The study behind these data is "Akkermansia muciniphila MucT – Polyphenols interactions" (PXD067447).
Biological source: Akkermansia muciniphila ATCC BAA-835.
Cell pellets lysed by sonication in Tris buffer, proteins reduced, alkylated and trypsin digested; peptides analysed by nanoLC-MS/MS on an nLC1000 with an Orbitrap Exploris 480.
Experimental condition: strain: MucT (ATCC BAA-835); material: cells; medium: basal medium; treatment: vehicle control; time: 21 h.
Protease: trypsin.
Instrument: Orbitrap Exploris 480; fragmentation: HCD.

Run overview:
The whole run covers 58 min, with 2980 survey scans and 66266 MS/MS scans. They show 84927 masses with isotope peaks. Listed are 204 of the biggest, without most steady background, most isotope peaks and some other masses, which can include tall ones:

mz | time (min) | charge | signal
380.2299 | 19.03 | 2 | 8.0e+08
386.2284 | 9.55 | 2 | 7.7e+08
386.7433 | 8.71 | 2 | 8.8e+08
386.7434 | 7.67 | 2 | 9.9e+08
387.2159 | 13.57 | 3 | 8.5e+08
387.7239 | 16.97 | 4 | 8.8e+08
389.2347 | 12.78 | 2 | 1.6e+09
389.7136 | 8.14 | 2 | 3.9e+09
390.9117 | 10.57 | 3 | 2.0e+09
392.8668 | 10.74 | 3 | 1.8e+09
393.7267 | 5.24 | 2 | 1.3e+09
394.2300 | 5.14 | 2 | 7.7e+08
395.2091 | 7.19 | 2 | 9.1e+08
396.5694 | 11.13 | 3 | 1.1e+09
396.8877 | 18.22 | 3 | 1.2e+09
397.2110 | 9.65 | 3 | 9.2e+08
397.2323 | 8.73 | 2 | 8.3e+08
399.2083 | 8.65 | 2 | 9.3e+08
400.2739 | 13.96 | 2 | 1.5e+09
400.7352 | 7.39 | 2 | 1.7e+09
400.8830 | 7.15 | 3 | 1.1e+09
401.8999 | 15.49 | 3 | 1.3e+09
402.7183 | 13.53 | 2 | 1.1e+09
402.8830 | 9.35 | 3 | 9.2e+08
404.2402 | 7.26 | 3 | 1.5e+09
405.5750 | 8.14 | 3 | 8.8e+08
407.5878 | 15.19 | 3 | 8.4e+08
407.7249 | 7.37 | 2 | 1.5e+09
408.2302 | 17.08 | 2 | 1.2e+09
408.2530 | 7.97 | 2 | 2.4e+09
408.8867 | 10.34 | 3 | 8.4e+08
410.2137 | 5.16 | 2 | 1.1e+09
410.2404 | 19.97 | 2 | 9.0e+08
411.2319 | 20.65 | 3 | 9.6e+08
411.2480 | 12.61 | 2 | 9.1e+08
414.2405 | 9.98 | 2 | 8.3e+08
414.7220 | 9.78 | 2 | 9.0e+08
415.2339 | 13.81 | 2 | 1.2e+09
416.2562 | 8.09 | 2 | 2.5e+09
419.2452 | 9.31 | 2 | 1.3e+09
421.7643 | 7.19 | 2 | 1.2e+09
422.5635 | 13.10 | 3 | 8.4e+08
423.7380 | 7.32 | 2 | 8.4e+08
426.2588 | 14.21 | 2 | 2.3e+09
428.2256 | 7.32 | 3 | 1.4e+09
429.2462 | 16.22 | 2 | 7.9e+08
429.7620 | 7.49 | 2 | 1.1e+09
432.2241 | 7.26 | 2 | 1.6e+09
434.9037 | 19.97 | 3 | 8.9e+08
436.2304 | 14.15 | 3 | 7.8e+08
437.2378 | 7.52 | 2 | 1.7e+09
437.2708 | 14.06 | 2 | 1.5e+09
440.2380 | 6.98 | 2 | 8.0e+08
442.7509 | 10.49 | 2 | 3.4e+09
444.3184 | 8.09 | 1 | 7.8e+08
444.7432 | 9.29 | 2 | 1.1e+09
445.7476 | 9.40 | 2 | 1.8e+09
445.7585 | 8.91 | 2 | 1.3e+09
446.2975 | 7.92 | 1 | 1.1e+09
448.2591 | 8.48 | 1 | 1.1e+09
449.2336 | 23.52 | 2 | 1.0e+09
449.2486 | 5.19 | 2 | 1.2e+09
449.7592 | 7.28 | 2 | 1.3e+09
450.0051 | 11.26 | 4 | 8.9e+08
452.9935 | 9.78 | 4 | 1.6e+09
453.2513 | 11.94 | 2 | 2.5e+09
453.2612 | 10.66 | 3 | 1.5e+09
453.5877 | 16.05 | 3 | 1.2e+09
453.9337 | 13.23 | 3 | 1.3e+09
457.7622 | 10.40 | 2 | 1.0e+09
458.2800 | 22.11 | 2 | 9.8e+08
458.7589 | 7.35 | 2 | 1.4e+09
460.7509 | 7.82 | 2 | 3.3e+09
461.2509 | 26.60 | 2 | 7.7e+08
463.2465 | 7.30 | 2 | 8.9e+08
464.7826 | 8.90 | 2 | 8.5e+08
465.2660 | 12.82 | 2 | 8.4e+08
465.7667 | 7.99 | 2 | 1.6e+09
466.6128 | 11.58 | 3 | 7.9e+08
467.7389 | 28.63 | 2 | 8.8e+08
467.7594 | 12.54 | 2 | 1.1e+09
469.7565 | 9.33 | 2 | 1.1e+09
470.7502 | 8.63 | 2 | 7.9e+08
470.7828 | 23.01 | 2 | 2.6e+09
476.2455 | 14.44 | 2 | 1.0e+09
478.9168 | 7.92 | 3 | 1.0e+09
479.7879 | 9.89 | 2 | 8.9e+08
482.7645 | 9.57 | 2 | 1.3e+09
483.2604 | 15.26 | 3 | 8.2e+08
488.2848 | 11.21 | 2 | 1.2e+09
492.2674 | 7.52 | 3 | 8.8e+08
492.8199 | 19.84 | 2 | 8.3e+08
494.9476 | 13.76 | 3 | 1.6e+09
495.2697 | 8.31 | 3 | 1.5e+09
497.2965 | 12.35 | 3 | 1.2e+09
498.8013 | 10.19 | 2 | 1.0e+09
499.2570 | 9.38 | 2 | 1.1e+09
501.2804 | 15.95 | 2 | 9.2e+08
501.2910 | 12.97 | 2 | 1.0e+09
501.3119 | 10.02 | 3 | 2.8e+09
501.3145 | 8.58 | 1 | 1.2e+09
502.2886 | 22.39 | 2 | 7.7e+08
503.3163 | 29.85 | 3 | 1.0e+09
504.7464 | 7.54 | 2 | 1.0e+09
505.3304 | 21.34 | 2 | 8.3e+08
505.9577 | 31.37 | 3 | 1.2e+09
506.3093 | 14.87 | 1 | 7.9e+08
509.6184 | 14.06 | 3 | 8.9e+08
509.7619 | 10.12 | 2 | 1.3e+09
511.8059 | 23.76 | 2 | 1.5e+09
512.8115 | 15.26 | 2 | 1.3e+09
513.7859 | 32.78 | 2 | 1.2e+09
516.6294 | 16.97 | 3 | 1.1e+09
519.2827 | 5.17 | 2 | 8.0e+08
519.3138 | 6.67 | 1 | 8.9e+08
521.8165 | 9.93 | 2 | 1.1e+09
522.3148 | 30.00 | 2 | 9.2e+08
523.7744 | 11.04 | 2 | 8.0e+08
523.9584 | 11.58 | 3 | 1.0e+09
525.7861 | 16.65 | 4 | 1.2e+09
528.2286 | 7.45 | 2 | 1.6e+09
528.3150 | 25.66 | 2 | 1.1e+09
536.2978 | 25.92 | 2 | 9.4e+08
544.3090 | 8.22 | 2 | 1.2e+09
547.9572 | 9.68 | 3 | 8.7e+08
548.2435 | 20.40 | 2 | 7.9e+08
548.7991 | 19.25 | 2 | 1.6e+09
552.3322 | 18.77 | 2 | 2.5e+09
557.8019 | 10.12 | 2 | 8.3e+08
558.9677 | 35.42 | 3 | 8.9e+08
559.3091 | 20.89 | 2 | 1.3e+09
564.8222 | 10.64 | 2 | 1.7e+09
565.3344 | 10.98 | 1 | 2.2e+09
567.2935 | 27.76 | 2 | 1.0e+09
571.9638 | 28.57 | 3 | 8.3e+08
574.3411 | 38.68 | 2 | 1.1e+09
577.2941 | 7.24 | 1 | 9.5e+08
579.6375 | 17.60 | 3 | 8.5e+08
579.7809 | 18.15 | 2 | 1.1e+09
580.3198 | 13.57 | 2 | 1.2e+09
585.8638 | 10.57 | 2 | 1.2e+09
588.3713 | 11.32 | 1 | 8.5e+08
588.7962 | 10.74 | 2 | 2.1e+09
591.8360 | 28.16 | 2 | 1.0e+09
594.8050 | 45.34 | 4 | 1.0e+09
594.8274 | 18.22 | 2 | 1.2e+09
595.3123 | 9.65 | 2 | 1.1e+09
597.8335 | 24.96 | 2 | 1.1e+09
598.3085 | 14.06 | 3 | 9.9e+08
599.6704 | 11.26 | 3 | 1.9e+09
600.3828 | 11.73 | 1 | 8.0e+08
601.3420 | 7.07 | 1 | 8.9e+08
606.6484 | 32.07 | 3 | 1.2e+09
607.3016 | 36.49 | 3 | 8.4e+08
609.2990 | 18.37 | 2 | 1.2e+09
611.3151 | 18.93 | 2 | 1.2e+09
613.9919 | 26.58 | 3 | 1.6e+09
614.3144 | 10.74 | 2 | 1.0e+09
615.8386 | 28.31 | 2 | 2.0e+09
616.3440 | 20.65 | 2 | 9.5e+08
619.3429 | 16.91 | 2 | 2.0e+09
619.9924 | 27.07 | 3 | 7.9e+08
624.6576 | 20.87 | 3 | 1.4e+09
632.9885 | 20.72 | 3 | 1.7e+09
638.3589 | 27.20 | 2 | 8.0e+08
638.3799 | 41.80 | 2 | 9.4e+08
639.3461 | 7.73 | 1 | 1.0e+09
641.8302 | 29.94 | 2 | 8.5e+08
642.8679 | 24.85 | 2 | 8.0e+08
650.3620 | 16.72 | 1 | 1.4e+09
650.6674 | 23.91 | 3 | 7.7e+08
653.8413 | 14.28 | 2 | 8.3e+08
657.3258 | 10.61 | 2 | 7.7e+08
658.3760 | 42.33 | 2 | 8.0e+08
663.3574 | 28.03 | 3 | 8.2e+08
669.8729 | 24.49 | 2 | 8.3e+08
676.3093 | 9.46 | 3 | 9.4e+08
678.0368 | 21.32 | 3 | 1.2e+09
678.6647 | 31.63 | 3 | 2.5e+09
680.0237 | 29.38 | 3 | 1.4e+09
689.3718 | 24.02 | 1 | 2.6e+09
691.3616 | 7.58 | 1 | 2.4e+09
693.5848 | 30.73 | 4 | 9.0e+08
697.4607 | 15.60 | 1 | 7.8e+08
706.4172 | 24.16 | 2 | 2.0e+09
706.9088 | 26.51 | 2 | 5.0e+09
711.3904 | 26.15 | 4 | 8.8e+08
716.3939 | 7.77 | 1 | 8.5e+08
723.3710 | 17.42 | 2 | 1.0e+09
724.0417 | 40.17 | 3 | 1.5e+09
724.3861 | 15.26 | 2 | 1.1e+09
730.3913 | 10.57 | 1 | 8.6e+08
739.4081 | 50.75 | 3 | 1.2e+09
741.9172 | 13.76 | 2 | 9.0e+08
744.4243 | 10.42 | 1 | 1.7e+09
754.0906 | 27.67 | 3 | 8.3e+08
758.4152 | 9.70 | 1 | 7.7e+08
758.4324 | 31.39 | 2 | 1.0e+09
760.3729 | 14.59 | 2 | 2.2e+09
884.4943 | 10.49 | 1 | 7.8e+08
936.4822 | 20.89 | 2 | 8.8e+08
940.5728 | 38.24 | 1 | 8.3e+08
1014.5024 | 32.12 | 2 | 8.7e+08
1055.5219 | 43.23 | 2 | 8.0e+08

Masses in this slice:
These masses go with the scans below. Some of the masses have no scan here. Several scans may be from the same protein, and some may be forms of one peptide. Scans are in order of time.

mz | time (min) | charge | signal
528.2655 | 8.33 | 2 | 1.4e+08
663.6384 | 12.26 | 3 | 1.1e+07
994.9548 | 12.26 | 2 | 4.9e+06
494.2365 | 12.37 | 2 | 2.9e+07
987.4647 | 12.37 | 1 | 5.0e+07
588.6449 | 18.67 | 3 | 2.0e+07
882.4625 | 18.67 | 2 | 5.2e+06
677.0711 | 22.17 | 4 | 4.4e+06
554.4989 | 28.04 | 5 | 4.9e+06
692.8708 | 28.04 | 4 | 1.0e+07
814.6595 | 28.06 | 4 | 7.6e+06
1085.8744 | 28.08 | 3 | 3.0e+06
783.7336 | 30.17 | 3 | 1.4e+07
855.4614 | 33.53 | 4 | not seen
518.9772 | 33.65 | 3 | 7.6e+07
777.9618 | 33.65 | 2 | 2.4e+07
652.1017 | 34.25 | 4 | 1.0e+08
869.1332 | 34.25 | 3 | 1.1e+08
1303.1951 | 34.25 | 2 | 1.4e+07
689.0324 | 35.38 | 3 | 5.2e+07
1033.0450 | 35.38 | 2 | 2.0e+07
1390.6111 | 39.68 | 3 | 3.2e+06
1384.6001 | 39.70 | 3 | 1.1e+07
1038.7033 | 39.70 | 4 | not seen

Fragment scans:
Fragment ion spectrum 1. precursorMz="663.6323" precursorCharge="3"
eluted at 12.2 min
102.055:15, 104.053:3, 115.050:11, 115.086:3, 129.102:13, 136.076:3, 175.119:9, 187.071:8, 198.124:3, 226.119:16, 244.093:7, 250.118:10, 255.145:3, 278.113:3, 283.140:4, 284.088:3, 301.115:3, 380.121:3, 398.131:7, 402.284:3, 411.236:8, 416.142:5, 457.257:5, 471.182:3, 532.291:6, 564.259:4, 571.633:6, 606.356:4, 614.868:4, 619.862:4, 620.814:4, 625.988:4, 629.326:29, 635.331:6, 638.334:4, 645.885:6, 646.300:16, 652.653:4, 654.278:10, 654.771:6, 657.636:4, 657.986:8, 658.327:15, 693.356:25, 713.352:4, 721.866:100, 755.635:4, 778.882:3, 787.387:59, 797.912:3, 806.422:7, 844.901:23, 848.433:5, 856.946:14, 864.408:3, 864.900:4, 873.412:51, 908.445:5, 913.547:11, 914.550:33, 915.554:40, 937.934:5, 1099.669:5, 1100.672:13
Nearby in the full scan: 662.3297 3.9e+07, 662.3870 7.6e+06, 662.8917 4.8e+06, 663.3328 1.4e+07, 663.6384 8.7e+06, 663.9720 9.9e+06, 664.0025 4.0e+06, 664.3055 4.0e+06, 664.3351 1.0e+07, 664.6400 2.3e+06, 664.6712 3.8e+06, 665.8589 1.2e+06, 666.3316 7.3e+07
Plausible peptides:
1. GGEGDMGGAPRQQYQNAPR (90%)
Protein: Single-stranded DNA-binding protein (Amuc_1863, B2UN66)
Annotation:
y(13)++ 721.866
y(14)++ 787.387
y(16)++ 873.412
y(10)++ 629.326
y(12)++ 693.356
y(15)++ 844.901
int. GAP 226.119
immonium E 102.055
b(2) 115.050
y(1) 175.119
int. GE 187.071
b(3) 244.093
b(5)-H2O 398.131
b(5) 416.142
y(17)++ 937.934
int. NAP 283.140
y(16)-NH3++ 864.900
y(10)-NH3++ 620.814
prec-H2O+++ 657.636
y(13)-NH3++ 713.352
y(2)-NH3 255.145
y(16)-H2O++ 864.408
immonium Y 136.076
b(4) 301.115
immonium M 104.053

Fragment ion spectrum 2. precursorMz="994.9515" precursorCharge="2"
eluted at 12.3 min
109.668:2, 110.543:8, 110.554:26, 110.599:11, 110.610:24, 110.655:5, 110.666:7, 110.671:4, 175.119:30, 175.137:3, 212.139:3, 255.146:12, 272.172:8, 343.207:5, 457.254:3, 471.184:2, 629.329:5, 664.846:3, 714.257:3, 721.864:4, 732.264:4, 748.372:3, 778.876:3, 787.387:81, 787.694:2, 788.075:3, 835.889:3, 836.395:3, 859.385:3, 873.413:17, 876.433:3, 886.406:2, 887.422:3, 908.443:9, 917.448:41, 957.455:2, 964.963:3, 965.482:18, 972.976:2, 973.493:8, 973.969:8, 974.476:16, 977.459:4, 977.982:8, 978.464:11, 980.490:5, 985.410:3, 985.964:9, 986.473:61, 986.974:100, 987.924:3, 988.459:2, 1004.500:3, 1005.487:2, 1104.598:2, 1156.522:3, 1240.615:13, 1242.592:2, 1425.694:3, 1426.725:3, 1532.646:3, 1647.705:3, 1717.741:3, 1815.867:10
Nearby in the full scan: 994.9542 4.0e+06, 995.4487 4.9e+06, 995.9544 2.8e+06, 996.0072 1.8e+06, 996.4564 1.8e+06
Same neutral mass as scan 1, at another charge and at about the same time. Shared peaks include that scan's y(1), y(10)++, y(13)++, y(14)++ and y(16)++.
Plausible peptides:
1. GGEGDMGGAPRQQYQNAPR (99%)
Protein: Single-stranded DNA-binding protein (Amuc_1863, B2UN66)
Annotation:
y(14)++ 787.387
y(1) 175.119
y(16)++ 873.413
y(10)-NH3 1240.615
y(2)-NH3 255.146
prec-H2O++ 985.964
y(2) 272.172
y(10)++ 629.329
y(3) 343.207
y(13)++ 721.864
b(9) 732.264
y(7) 876.433
y(13)-NH3 1425.694
b(9)-H2O 714.257
b(11) 985.410
b(17) 1717.741
y(14)-NH3++ 778.876
y(15)-NH3++ 836.395
y(8) 1004.500
b(15) 1532.646
y(6) 748.372
y(15)-H2O++ 835.889
y(4) 457.254
y(11)++ 664.846
b(17)++ 859.385
y(18)-H2O++ 957.455

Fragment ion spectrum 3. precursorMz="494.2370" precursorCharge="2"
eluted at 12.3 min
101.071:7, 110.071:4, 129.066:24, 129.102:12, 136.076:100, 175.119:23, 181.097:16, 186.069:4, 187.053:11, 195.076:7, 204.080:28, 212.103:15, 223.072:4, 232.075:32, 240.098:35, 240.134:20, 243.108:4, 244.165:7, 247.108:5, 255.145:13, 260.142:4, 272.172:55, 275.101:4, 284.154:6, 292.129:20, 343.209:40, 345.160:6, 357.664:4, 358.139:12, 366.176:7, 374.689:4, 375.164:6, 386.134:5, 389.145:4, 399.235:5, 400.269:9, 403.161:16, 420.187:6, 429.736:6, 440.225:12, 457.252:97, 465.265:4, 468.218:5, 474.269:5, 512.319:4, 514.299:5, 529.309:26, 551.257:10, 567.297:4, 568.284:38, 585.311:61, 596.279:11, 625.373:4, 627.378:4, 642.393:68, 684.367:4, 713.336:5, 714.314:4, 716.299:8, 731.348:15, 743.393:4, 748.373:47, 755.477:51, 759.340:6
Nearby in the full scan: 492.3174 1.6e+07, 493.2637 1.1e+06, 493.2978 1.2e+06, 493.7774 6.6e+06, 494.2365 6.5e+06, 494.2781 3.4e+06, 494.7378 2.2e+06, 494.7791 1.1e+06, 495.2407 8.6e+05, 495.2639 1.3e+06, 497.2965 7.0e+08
Against scan 2, the neutral mass is about 1001.43 Da lighter. Shared peaks include that scan's y(1), y(2), y(3), y(4) and y(6). Moved by the same mass: scan 2's b(17) to 716.299 (b(6) here).
Plausible peptides:
1. (pyro)-QQYQNAPR (99%)
Protein: Single-stranded DNA-binding protein (Amuc_1863, B2UN66)
Annotation:
immonium Y 136.076
y(4) 457.252
y(5) 585.311
y(2) 272.172
y(6) 748.373
y(3) 343.209
y(5)-NH3 568.284
b(2) 240.098
y(1) 175.119
int. QY 292.129
b(3) 403.161
a(2) 212.103
y(6)-NH3 731.348
y(2)-NH3 255.145
y(4)-NH3 440.225
b(6) 716.299
y(6)-NH3++ 366.176
immonium Q 101.071
int. QYQ 420.187
a(3) 375.164
b(3)-NH3 386.134
y(6)++ 374.689
b(2)-NH3 223.072
int. QN 243.108

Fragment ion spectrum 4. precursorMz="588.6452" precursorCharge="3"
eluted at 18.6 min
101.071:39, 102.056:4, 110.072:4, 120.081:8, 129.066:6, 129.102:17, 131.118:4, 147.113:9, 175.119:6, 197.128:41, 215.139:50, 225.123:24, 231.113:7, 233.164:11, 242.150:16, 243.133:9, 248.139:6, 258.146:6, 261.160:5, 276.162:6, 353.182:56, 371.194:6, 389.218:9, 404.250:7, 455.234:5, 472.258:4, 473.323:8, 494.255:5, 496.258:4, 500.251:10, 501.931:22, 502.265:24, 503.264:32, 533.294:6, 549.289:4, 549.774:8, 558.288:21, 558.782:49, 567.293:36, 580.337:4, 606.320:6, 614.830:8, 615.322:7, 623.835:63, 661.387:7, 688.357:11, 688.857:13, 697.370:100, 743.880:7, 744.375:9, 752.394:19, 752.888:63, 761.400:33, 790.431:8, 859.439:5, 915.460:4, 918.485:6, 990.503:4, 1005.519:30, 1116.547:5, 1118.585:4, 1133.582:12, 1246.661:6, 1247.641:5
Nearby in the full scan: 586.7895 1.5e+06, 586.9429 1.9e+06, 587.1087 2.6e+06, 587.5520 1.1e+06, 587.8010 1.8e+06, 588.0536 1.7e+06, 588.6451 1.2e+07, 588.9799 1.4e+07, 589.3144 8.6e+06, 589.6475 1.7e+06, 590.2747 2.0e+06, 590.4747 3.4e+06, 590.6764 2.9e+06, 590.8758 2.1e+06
Plausible peptides:
1. ELQFLQSQEKEKEK (99%)
Protein: RNA polymerase, sigma-24 subunit, ECF subfamily (Amuc_1517, B2ULF1)
Annotation:
y(11)++ 697.370
y(10)++ 623.835
y(12)-NH3++ 752.888
b(3)-H2O 353.182
a(2) 215.139
y(9)-NH3++ 558.782
immonium Q 101.071
y(9)++ 567.293
y(12)++ 761.400
y(8)++ 503.264
y(8) 1005.519
b(2)-H2O 225.123
y(9)-H2O++ 558.288
y(12)-H2O++ 752.394
y(1)-H2O 129.102
int. LQ 242.150
y(11)-NH3++ 688.857
y(9) 1133.582
y(11)-H2O++ 688.357
int. FL-CO 233.164
b(4)-H2O 500.251
y(1) 147.113
b(2) 243.133
int. LQF 389.218
y(10)-H2O++ 614.830
y(6) 790.431
immonium F 120.081
y(3) 404.250
y(5) 661.387
y(10)-NH3++ 615.322
y(2)-H2O 258.146
y(10) 1246.661
y(4) 533.294
y(7) 918.485
b(3) 371.194
int. FL 261.160
y(9)-NH3 1116.547
y(8)-H2O++ 494.255
a(1) 102.056

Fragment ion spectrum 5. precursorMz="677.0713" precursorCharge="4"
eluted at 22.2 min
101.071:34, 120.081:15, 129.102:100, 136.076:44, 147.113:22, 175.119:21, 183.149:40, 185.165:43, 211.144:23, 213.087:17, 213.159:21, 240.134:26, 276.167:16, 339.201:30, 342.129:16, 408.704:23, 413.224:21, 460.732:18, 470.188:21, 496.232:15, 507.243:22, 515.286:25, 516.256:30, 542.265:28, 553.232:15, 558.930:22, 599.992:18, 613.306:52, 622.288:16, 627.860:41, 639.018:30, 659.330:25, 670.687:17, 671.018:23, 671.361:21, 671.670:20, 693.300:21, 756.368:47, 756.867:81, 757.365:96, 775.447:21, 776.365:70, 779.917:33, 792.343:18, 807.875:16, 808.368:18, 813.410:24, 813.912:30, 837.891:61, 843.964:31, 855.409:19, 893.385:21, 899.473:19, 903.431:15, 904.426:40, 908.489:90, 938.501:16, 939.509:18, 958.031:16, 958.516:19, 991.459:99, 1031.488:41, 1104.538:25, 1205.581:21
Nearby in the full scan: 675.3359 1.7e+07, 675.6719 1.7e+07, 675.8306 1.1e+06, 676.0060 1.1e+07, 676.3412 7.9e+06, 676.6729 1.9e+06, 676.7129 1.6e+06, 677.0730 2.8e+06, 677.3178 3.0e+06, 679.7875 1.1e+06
Plausible peptides:
1. PLQPHNESQPDEQTLSQYAEHTR (99%)
Protein: RNA polymerase, sigma-24 subunit, ECF subfamily (Amuc_1517, B2ULF1)
Annotation:
y(8) 991.459
y(6) 776.365
y(14)++ 837.891
y(5) 613.306
immonium Y 136.076
b(9) 1031.488
y(7) 904.426
a(2) 183.149
immonium Q 101.071
b(9)++ 516.256
b(3) 339.201
y(4) 542.265
y(9) 1104.538
b(7)++ 408.704
b(2) 211.144
y(14)+++ 558.930
b(9)-H2O++ 507.243
y(10) 1205.581
y(1) 175.119
y(3) 413.224
int. QPDE 470.188
b(11)++ 622.288
y(2) 276.167
int. PDE 342.129
y(8)++ 496.232
b(8) 903.431

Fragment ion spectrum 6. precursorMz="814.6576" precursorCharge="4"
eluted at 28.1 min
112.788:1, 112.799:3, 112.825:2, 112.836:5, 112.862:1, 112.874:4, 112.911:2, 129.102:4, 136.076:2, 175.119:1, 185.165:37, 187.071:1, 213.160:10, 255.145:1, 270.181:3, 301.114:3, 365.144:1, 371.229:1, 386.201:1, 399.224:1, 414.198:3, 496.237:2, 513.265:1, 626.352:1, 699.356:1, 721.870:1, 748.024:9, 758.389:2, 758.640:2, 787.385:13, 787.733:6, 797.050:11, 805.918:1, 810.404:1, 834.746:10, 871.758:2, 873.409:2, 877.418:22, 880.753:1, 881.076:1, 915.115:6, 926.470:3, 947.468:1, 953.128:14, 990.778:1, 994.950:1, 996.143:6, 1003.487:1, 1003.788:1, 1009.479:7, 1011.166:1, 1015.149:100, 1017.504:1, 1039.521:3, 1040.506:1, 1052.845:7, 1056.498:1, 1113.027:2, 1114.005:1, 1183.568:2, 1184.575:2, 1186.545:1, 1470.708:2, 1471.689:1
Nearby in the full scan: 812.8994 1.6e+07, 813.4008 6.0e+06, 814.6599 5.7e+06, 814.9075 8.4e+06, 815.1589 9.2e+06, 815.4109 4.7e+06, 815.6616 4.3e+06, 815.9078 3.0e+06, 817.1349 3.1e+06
Against scan 2, the neutral mass is about 1266.71 Da heavier. The peaks in common include that scan's y(1), y(13)++, y(14)++ and y(16)++.
Plausible peptides:
1. VIGENIQLFPRGGEGDMGGAPRQQYQNAPR (90%)
Protein: Single-stranded DNA-binding protein (Amuc_1863, B2UN66)
Annotation:
y(28)+++ 1015.149
a(2) 185.165
y(24)+++ 877.418
y(26)+++ 953.128
y(14)++ 787.385
y(22)+++ 797.050
b(2) 213.160
y(23)+++ 834.746
y(21)+++ 748.024
y(29)+++ 1052.845
y(25)+++ 915.115
y(27)+++ 996.143
int. GEN 301.114
b(21)-H2O++ 1039.521
b(3) 270.181
int. IGEN 414.198
immonium Y 136.076
y(16)++ 873.409
y(21)-NH3++ 1113.027
b(5)-NH3 496.237
b(4) 399.224
int. GE 187.071
b(5) 513.265
b(6) 626.352
y(13)++ 721.870
y(19)++ 994.950
y(2)-NH3 255.145
y(1) 175.119
a(4) 371.229
prec-NH3++++ 810.404
y(22)-NH3++ 1186.545

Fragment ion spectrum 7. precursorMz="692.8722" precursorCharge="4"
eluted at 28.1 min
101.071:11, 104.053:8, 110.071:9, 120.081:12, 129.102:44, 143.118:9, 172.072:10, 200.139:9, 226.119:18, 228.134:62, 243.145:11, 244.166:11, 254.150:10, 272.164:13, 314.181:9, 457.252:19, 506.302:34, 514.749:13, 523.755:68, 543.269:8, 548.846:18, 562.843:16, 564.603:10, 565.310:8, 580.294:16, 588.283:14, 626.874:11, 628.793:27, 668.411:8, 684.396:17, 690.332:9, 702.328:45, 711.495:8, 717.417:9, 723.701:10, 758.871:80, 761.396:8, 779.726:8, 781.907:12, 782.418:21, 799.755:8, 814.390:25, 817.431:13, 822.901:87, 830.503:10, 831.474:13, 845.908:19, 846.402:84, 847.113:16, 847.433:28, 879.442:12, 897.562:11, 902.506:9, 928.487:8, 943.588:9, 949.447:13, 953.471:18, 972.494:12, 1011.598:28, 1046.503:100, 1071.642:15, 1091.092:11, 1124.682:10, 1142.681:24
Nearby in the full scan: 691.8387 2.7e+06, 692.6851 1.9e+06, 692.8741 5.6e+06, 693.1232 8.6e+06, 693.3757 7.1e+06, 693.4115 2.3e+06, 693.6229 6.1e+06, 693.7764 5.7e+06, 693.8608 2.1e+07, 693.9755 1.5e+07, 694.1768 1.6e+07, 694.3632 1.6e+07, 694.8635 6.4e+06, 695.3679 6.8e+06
Plausible peptides:
1. TKLRVIGENIQLFPRGGEGDMGGAPR (90%)
Protein: Single-stranded DNA-binding protein (Amuc_1863, B2UN66)
Annotation:
y(16)++ 822.901
y(15)++ 758.871
y(14)++ 702.328
b(9)++ 506.302
b(9) 1011.598
y(13)++ 628.793
y(16)-NH3++ 814.390
y(5) 457.252
int. GAP 226.119
b(10)++ 562.843
y(24)+++ 847.113
y(17)++ 879.442
immonium F 120.081
b(11)++ 626.874
immonium Q 101.071
b(20)++ 1091.092
b(8) 897.562
b(10) 1124.682
b(5)+++ 200.139
immonium M 104.053
b(6) 711.495

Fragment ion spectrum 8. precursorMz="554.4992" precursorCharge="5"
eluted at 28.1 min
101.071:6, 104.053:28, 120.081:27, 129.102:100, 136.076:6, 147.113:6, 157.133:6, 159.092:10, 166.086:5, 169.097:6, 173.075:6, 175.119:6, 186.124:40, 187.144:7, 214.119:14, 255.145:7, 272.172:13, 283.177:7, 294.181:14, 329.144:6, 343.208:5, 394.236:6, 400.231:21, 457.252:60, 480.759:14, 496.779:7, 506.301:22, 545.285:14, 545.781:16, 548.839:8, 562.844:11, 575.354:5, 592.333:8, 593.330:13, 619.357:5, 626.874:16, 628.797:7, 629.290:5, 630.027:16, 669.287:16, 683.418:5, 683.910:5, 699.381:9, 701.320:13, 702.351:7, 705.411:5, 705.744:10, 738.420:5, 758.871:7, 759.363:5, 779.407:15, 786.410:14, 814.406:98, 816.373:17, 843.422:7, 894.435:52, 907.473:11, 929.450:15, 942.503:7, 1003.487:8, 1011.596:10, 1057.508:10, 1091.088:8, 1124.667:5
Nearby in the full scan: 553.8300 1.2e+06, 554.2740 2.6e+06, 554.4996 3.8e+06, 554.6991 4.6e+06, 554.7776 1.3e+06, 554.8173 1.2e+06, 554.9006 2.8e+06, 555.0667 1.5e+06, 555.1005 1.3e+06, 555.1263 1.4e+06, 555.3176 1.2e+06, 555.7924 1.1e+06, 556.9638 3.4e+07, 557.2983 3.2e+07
Same neutral mass as scan 7, in a different charge state and at about the same time. Recurring here: scan 7's b(9), b(9)++, b(10)++, b(11)++, b(20)++, y(5), y(13)++ and y(15)++.
Plausible peptides:
1. TKLRVIGENIQLFPRGGEGDMGGAPR (90%)
Protein: Single-stranded DNA-binding protein (Amuc_1863, B2UN66)
Annotation:
y(5) 457.252
immonium M 104.053
immonium F 120.081
b(9)++ 506.301
y(4) 400.231
b(11)++ 626.874
y(2) 272.172
b(10)++ 562.844
b(9) 1011.596
b(20)++ 1091.088
y(2)-NH3 255.145
y(13)++ 628.797
y(15)++ 758.871
y(1) 175.119
immonium Q 101.071
b(12)++ 683.418
y(3) 343.208

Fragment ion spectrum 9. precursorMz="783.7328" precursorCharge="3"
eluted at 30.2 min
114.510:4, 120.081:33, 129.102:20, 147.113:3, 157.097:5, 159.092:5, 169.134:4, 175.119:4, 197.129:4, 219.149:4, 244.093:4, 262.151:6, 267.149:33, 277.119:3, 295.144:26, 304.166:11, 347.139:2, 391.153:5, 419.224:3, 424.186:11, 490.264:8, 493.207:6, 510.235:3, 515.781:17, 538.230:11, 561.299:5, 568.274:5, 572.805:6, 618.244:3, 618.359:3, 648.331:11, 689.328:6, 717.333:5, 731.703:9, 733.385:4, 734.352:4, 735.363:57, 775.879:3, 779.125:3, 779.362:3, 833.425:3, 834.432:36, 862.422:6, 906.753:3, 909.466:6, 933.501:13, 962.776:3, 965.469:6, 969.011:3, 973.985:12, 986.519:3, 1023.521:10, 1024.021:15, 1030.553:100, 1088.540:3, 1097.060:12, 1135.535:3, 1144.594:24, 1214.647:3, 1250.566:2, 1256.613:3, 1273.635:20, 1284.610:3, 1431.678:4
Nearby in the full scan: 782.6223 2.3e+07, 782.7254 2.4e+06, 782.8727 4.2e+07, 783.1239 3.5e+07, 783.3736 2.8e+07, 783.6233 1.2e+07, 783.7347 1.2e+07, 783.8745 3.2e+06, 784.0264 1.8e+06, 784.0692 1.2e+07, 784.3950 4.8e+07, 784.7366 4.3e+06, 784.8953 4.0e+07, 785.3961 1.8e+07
Plausible peptides:
1. GVFVEGRLQLDSWEDKASGQK (99%)
Protein: Single-stranded DNA-binding protein (Amuc_1863, B2UN66)
Annotation:
immonium F 120.081
a(2) 129.102
y(18)++ M+1 1024.021
y(19)++ 1097.060
y(17)++ 973.985
b(3) 304.166
y(18)++ 1023.521
y(19)+++ 731.703
y(5) 490.264
y(16)++ 909.466
y(8) 862.422
y(17)-NH3++ 965.469
immonium W 159.092
y(10)++ 568.274
b(2) 157.097
y(7) 733.385
b(11) 1214.647
y(19)-NH3++ 1088.540
y(10) 1135.535
y(6) 618.359
y(4) 419.224
y(1) 147.113
y(11) 1250.566
Further peaks fit a co-eluting peptide: FFENPVVSSAVESR, 2+, precursor 784.39. Ions: y(1) 175.119, y(2) 262.151, b(2) 295.144, b(3) 424.186, b(4) 538.230, y(5) 561.299, y(6) 648.331, b(6) 734.352, y(7) 735.363, b(7) 833.425, y(8) 834.432, y(9) 933.501, y(10) 1030.553, y(11) 1144.594, y(12) 1273.635

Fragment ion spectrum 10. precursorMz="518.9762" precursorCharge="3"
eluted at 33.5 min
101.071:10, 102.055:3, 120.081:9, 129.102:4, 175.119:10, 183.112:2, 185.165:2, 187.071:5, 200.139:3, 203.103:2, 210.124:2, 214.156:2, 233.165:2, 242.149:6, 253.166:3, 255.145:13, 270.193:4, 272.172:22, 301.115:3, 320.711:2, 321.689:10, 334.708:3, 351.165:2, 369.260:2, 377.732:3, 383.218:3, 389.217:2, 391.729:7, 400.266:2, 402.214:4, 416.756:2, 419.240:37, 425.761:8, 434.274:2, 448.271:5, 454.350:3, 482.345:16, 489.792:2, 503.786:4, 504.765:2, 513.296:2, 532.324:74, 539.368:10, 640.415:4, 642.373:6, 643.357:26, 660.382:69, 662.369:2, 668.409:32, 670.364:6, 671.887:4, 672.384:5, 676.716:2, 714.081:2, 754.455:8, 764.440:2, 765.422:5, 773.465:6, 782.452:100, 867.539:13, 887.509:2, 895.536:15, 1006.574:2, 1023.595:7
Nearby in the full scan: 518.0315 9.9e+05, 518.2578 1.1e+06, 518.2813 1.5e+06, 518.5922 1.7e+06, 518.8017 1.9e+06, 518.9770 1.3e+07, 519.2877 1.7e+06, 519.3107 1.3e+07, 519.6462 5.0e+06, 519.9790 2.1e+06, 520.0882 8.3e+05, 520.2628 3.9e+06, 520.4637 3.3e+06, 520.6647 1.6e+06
Plausible peptides:
1. LRVIGENIQLFPR (99%)
Protein: Single-stranded DNA-binding protein (Amuc_1863, B2UN66)
Annotation:
b(7) 782.452
y(4) 532.324
y(5) 660.382
y(3) 419.240
b(6) 668.409
y(2) 272.172
b(4) 482.345
b(8) 895.536
a(8) 867.539
y(2)-NH3 255.145
y(1) 175.119
b(5) 539.368
immonium Q 101.071
immonium F 120.081
a(7) 754.455
b(9) 1023.595
b(7)++ 391.729
y(6) 773.465
b(11)++ 642.373
int. IQ 242.149
b(7)-NH3 765.422
b(8)++ 448.271
int. GE 187.071
a(6) 640.415
y(3)-NH3 402.214
b(9)-NH3++ 503.786
b(2) 270.193
b(2)-NH3 253.166
immonium E 102.055
a(4) 454.350
b(7)-NH3++ 383.218
b(6)++ 334.708
int. GEN 301.115
prec-NH3+++ 513.296
b(3) 369.260
b(7)-H2O 764.440
y(3)++ 210.124
b(9)-NH3 1006.574
y(7) 887.509
int. IQ-CO 214.156
b(4)-NH3++ 233.165
int. QLF 389.217

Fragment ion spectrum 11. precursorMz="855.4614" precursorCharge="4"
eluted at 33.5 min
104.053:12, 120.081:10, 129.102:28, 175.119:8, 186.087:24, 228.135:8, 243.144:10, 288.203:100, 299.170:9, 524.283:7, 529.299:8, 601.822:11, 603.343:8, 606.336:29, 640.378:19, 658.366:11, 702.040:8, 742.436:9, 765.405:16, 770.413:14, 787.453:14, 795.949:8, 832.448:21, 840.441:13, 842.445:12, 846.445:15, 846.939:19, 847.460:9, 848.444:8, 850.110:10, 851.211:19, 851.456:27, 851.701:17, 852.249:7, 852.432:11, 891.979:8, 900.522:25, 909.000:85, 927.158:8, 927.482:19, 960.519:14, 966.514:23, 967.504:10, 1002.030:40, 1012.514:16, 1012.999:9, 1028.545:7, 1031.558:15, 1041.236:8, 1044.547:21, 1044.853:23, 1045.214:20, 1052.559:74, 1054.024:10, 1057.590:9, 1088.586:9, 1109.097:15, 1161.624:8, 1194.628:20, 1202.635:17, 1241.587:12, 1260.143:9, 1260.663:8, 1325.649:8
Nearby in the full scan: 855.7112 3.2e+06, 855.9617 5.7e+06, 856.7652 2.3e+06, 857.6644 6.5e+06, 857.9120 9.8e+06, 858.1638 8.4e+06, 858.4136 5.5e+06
Plausible peptides:
1. ANLNKVFLMGNLTADPELRYTPKGTAVTDIR (99%)
Protein: Single-stranded DNA-binding protein (Amuc_1863, B2UN66)
Annotation:
y(2) 288.203
y(16)++ 909.000
y(19)++ 1052.559
y(18)++ 1002.030
y(16)+++ 606.336
y(15)-H2O++ 851.456
b(8) 900.522
b(2) 186.087
y(17)++ 966.514
b(29)+++ 1044.547
y(8) 832.448
y(22)++ 1194.628
prec-NH3++++ 851.211
b(6) 640.378
b(11) 1202.635
b(9) 1031.558
y(20)++ 1109.097
b(7) 787.453
b(7)-NH3 770.413
y(23)+++ 840.441
immonium M 104.053
b(12)++ 658.366
b(11)++ 601.822
immonium F 120.081
int. NK 243.144
y(10) 1057.590
b(10) 1088.586
y(23)++ 1260.143
b(3) 299.170
y(14)++ 795.949
y(1) 175.119
y(5) 603.343
int. NL 228.135
y(25)+++ 927.158
y(10)++ 529.299
y(19)+++ 702.040
b(5)-NH3 524.283

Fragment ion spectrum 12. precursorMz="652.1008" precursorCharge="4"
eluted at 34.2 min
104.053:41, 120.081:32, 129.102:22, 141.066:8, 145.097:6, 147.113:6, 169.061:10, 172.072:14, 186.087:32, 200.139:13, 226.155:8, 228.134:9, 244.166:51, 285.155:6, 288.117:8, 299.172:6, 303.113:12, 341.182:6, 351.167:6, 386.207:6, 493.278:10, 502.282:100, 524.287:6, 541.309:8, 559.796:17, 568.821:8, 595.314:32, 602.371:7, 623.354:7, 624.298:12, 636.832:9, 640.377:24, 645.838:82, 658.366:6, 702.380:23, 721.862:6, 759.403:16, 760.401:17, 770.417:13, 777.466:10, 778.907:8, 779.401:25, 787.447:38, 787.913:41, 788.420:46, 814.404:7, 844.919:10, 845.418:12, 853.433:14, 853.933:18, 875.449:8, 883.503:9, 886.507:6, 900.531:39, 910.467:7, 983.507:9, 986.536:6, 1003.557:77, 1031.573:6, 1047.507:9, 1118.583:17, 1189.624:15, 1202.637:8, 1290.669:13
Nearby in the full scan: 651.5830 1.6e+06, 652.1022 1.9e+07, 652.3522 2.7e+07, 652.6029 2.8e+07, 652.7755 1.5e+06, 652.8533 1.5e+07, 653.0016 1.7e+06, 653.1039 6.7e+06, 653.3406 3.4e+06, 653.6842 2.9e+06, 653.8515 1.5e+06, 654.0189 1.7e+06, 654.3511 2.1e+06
Against scan 11, the neutral mass is about 813.44 Da lighter. Recurring here: that scan's b(2), b(3), b(6), b(7), b(8), b(9), b(11) and b(12)++. Shifted by that mass, divided by the ion's charge: that scan's y(16)++ to 502.282 (y(8)++ here), y(17)++ to 559.796 (y(9)++ here), y(18)++ to 595.314 (y(10)++ here), y(19)++ to 645.838 (y(11)++ here), y(20)++ to 702.380 (y(12)++ here).
Plausible peptides:
1. ANLNKVFLMGNLTADPELRYTPK (99%)
Protein: Single-stranded DNA-binding protein (Amuc_1863, B2UN66)
Annotation:
y(8)++ 502.282
y(11)++ 645.838
y(8) 1003.557
y(2) 244.166
y(14)++ M+1 788.420
y(14)++ 787.913
immonium M 104.053
b(8) 900.531
b(7) 787.447
b(2) 186.087
immonium F 120.081
y(10)++ 595.314
y(14)-NH3++ 779.401
b(6) 640.377
y(12)++ 702.380
y(1)-H2O 129.102
y(15)++ M+1 853.933
int. PELRYT 760.401
y(9)++ 559.796
y(9) 1118.583
y(13)++ 759.403
y(10) 1189.624
int. GN 172.072
y(15)++ 853.433
int. NL-CO 200.139
b(7)-NH3 770.417
y(11) 1290.669
int. MGN 303.113
y(15)-NH3++ M+1 845.418
y(6) 777.466
y(15)-NH3++ 844.919
y(8)-H2O++ 493.278
b(2)-NH3 169.061
b(8)-NH3 883.503
int. NL 228.134
y(11)-H2O++ 636.832
y(17)++ 983.507
int. TAD 288.117
b(11) 1202.637
b(5) 541.309
y(14)-H2O++ 778.907
y(2)-H2O 226.155
b(6)-NH3 623.354
b(5)-NH3 524.287
y(8)-NH3 986.536
b(12)++ 658.366
y(1) 147.113
b(9) 1031.573
int. GNL 285.155
b(3) 299.172

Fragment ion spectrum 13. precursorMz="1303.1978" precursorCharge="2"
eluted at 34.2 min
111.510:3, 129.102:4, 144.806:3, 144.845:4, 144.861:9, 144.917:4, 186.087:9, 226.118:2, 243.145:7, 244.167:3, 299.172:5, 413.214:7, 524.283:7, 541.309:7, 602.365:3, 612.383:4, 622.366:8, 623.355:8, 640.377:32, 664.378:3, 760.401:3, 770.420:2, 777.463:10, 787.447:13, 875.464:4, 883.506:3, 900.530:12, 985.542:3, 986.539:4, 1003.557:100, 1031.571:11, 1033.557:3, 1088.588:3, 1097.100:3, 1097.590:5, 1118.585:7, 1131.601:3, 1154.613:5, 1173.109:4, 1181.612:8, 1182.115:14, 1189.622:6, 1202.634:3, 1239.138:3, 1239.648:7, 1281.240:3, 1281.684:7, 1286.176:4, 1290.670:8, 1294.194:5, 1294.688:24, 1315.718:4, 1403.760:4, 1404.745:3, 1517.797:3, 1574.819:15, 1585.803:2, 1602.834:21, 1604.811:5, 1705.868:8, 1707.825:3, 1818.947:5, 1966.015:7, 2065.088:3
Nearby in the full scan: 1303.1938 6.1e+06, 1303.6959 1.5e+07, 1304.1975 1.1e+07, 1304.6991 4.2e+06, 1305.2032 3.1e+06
Same neutral mass as scan 12, in a different charge state and at about the same time. Shared peaks include scan 12's b(9), b(11), y(2), y(6), y(8), y(9), y(10) and y(11).
Plausible peptides:
1. ANLNKVFLMGNLTADPELRYTPK (99%)
Protein: Single-stranded DNA-binding protein (Amuc_1863, B2UN66)
Annotation:
y(8) 1003.557
b(6) 640.377
prec-NH3++ 1294.688
b(15) 1602.834
y(14) 1574.819
b(21)++ M+1 1182.115
b(7) 787.447
b(8) 900.530
b(9) 1031.571
y(6) 777.463
b(2) 186.087
b(21)++ 1181.612
y(15) 1705.868
b(6)-NH3 623.355
b(6)-H2O 622.366
y(11) 1290.670
b(5) 541.309
b(4) 413.214
y(9) 1118.585
int. NK 243.145
y(17) 1966.015
b(5)-NH3 524.283
y(10) 1189.622
y(16) 1818.947
b(3) 299.172
prec-H2O++ 1294.194
b(12) 1315.718
y(8)-NH3 986.539
a(6) 612.383
y(1)-H2O 129.102
b(21)-NH3++ 1173.109
y(12) 1403.760
b(11) 1202.634
b(10) 1088.588
y(5) 664.378
y(19)++ 1097.100
y(2) 244.167
y(13) 1517.797
b(8)-NH3 883.506
y(8)-H2O 985.542
int. PELRYT 760.401
y(18) 2065.088
b(7)-NH3 770.420
b(15)-NH3 1585.803

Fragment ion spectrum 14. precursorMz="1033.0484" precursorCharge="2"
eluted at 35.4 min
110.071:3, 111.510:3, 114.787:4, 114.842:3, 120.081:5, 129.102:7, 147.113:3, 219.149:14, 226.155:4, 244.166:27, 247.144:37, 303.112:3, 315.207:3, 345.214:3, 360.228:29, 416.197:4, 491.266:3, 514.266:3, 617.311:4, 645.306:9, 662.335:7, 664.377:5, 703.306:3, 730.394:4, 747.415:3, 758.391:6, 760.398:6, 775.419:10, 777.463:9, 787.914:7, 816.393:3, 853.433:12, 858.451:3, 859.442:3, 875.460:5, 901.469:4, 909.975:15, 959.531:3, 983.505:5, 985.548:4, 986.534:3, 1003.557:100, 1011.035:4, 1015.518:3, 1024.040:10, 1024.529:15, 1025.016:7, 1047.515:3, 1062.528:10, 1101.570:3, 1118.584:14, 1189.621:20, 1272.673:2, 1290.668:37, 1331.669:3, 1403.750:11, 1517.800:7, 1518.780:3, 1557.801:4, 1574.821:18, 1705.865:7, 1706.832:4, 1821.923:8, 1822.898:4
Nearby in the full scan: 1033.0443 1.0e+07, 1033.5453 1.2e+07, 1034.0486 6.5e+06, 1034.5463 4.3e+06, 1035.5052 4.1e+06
Against scan 12, the neutral mass is about 540.29 Da lighter. Shared peaks include that scan's y(6), y(8), y(9), y(10), y(11), y(14)++, y(15)++ and y(17)++. Moved by the same mass: scan 12's b(11) to 662.335 (b(6) here).
Plausible peptides:
1. VFLMGNLTADPELRYTPK (99%)
Protein: Single-stranded DNA-binding protein (Amuc_1863, B2UN66)
Annotation:
y(8) 1003.557
y(11) 1290.668
b(2) 247.144
b(3) 360.228
y(2) 244.166
y(10) 1189.621
y(14) 1574.821
prec-NH3++ 1024.529
y(16)++ 909.975
y(9) 1118.584
a(2) 219.149
y(15)++ 853.433
y(12) 1403.750
b(7) 775.419
prec-H2O++ 1024.040
b(10) 1062.528
b(6)-NH3 645.306
y(6) 777.463
b(16) 1821.923
y(14)++ 787.914
y(1)-H2O 129.102
y(15) 1705.865
b(6) 662.335
y(13) 1517.800
b(7)-NH3 758.391
int. PELRYT 760.398
immonium F 120.081
y(5) 664.377
y(17)++ 983.505
int. LMGN 416.197
y(8)-H2O 985.548
y(2)-H2O 226.155
y(16)-NH3++ 901.469
b(14) 1557.801
y(3) 345.214
b(8)-NH3 859.442
y(8)-NH3 986.534
int. MGN 303.112
b(8)-H2O 858.451
b(4) 491.266
y(1) 147.113

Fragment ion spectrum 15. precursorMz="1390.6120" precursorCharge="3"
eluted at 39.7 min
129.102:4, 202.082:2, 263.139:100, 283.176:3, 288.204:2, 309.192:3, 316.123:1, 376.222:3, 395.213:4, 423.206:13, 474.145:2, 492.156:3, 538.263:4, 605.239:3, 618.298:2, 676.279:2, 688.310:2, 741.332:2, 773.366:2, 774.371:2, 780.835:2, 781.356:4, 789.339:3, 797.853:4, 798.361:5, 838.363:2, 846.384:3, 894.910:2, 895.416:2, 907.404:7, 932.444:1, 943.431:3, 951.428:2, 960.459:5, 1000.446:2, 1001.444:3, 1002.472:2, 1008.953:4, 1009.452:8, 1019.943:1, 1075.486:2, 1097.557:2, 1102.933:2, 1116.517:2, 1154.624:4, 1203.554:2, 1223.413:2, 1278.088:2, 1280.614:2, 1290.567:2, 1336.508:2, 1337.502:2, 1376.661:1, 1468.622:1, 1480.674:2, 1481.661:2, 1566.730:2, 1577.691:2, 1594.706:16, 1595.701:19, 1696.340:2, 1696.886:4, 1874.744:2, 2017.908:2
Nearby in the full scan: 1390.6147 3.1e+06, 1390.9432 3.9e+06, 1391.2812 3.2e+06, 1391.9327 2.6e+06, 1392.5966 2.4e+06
Plausible peptides:
1. SNNYGQSRPAQNYNPPPMPPTNQPSNDFGDM(ox)DDEIPF picked at isotope +2 (60%)
2. SNNYGQSRPAQNYNPPPMPPTN(deam)QPSNDFGDM(ox)DDEIPF picked at isotope +1 (10%)
3. SNNYGQSRPAQNYNPPPM(ox)PPTNQPSNDFGDMDDEIPF picked at isotope +2 (5%)
4. SNNYGQSRPAQNYNPPPMPPTNQPSN(deam)DFGDM(ox)DDEIPF picked at isotope +1 (5%)
Protein: Single-stranded DNA-binding protein (Amuc_1863, B2UN66)
Annotation under the best match:
y(2) 263.139
b(14) M+1 1595.701
b(14) 1594.706
int. PPPM 423.206
b(18)++ M+1 1009.452
b(8) 907.404
b(14)++ M+1 798.361
b(18)++ 1008.953
int. PPTNQ 538.263
b(14)++ 797.853
b(17)++ 943.431
y(3) 376.222
b(15)++ 846.384
b(14)-NH3++ 789.339
int. PAQNYN 688.310
b(16)++ M+1 895.416
b(13) 1480.674
b(10) 1075.486
b(11) 1203.554
b(14)-NH3 1577.691
b(18)-NH3++ 1000.446
b(2) 202.082
b(16)++ 894.910
b(3) 316.123

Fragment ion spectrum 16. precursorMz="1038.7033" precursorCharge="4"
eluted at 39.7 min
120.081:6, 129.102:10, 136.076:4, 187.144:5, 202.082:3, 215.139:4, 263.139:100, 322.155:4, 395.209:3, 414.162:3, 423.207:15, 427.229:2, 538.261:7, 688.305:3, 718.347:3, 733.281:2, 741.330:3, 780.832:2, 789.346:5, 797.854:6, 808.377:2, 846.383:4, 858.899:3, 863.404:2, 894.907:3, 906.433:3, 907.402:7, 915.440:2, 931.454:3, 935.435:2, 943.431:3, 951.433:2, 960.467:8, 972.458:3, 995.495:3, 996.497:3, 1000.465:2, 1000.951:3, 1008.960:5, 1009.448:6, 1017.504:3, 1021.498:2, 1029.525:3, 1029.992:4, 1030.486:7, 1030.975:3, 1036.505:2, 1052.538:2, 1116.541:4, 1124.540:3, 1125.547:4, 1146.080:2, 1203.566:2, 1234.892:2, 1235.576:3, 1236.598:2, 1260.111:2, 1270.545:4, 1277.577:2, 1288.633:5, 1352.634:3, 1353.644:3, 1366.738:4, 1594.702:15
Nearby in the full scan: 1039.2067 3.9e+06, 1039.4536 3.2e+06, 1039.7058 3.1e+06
Plausible peptides:
1. SNNYGQSRPAQNYNPPPMPPTNQPSNDFGDMDDEIPF (90%)
Protein: Single-stranded DNA-binding protein (Amuc_1863, B2UN66)
Annotation:
y(2) 263.139
int. PPPM 423.207
b(14) 1594.702
int. PPTNQ 538.261
b(8) 907.402
b(14)++ 797.854
immonium F 120.081
b(18)++ 1008.960
b(14)-NH3++ 789.346
b(15)++ 846.383
immonium Y 136.076
b(17)++ 943.431
b(16)++ 894.907
int. PSND 414.162
int. PAQNYN 688.305
b(2) 202.082
b(23)++ 1277.577

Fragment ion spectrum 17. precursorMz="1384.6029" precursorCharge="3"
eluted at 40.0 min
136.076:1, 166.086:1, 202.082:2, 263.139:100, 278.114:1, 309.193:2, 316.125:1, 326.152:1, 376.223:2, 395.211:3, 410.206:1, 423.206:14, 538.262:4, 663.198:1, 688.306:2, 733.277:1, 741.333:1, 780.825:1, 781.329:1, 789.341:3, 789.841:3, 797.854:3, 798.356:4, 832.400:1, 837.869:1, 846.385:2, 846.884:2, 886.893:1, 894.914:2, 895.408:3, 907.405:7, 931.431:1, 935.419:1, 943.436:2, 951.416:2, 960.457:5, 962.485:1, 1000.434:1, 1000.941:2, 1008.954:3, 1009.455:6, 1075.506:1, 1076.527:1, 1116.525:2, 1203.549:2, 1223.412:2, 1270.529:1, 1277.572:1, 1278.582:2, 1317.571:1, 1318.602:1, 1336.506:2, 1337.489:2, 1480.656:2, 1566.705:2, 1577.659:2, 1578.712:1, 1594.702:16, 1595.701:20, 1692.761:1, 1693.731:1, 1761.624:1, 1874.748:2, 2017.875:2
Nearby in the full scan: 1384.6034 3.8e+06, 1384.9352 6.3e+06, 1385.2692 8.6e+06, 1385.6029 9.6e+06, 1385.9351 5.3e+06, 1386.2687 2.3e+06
Same neutral mass as scan 16, at another charge and at about the same time. The peaks in common include that scan's b(14), b(14)++, b(15)++, b(16)++, b(17)++, b(18)++, b(23)++ and y(2).
Plausible peptides:
1. SNNYGQSRPAQNYNPPPMPPTNQPSNDFGDMDDEIPF (90%)
Protein: Single-stranded DNA-binding protein (Amuc_1863, B2UN66)
Annotation:
y(2) 263.139
b(14) M+1 1595.701
b(14) 1594.702
int. PPPM 423.206
b(8) 907.405
b(18)++ M+1 1009.455
b(14)++ M+1 798.356
int. PPTNQ 538.262
b(14)-NH3++ M+1 789.841
b(18)++ 1008.954
b(16)++ M+1 895.408
b(14)++ 797.854
b(14)-NH3++ 789.341
b(17)++ 943.436
b(11) 1203.549
b(15)++ M+1 846.884
int. PAQNYN 688.306
y(3) 376.223
b(15)++ 846.385
b(16)++ 894.914
b(14)-NH3 1577.659
b(13) 1480.656
a(14) 1566.705
b(18)-NH3++ M+1 1000.941
b(2) 202.082
int. PPM 326.152
b(15)-NH3++ 837.869
b(10) 1075.506
b(3) 316.125
immonium Y 136.076
b(23)++ 1277.572
int. NY 278.114
y(35)+++ 1317.571
int. PPTN 410.206
b(18)-NH3++ 1000.434
y(1) 166.086

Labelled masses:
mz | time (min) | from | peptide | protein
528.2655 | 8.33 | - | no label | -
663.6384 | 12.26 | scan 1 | GGEGDMGGAPRQQYQNAPR | Single-stranded DNA-binding protein (B2UN66)
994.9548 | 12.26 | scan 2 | GGEGDMGGAPRQQYQNAPR | Single-stranded DNA-binding protein (B2UN66)
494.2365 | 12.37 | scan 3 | (pyro)-QQYQNAPR | Single-stranded DNA-binding protein (B2UN66)
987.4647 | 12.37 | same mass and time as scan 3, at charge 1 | (pyro)-QQYQNAPR | Single-stranded DNA-binding protein (B2UN66)
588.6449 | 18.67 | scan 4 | ELQFLQSQEKEKEK | RNA polymerase, sigma-24 subunit, ECF subfamily (B2ULF1)
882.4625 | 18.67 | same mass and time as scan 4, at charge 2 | ELQFLQSQEKEKEK | RNA polymerase, sigma-24 subunit, ECF subfamily (B2ULF1)
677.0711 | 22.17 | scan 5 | PLQPHNESQPDEQTLSQYAEHTR | RNA polymerase, sigma-24 subunit, ECF subfamily (B2ULF1)
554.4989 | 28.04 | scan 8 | TKLRVIGENIQLFPRGGEGDMGGAPR | Single-stranded DNA-binding protein (B2UN66)
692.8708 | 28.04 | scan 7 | TKLRVIGENIQLFPRGGEGDMGGAPR | Single-stranded DNA-binding protein (B2UN66)
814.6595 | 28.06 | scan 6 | VIGENIQLFPRGGEGDMGGAPRQQYQNAPR | Single-stranded DNA-binding protein (B2UN66)
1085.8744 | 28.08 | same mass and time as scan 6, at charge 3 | VIGENIQLFPRGGEGDMGGAPRQQYQNAPR | Single-stranded DNA-binding protein (B2UN66)
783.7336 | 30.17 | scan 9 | GVFVEGRLQLDSWEDKASGQK | Single-stranded DNA-binding protein (B2UN66)
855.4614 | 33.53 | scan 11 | ANLNKVFLMGNLTADPELRYTPKGTAVTDIR | Single-stranded DNA-binding protein (B2UN66)
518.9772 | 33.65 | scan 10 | LRVIGENIQLFPR | Single-stranded DNA-binding protein (B2UN66)
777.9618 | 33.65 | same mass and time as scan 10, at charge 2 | LRVIGENIQLFPR | Single-stranded DNA-binding protein (B2UN66)
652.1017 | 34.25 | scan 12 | ANLNKVFLMGNLTADPELRYTPK | Single-stranded DNA-binding protein (B2UN66)
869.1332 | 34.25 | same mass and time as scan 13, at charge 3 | ANLNKVFLMGNLTADPELRYTPK | Single-stranded DNA-binding protein (B2UN66)
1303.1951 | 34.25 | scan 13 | ANLNKVFLMGNLTADPELRYTPK | Single-stranded DNA-binding protein (B2UN66)
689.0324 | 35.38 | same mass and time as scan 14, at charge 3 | VFLMGNLTADPELRYTPK | Single-stranded DNA-binding protein (B2UN66)
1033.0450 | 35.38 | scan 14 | VFLMGNLTADPELRYTPK | Single-stranded DNA-binding protein (B2UN66)
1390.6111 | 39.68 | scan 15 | SNNYGQSRPAQNYNPPPMPPTNQPSNDFGDM(ox)DDEIPF picked at isotope +2 (modification uncertain) | Single-stranded DNA-binding protein (B2UN66)
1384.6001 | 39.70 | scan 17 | SNNYGQSRPAQNYNPPPMPPTNQPSNDFGDMDDEIPF | Single-stranded DNA-binding protein (B2UN66)
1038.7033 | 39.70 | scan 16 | SNNYGQSRPAQNYNPPPMPPTNQPSNDFGDMDDEIPF | Single-stranded DNA-binding protein (B2UN66)

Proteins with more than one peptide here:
- Scans 1, 2, 3, 6, 7, 8, 9, 10, 11, 12, 13, 14, 15, 16 and 17: 10 peptides of Single-stranded DNA-binding protein (Amuc_1863, B2UN66). These scans cover residues 2-32, 74-94 and 96-166 of its 166 residues.
- Scans 4 and 5: 2 peptides of RNA polymerase, sigma-24 subunit, ECF subfamily (Amuc_1517, B2ULF1). These scans cover residues 5-27 and 215-228 of its 228 residues.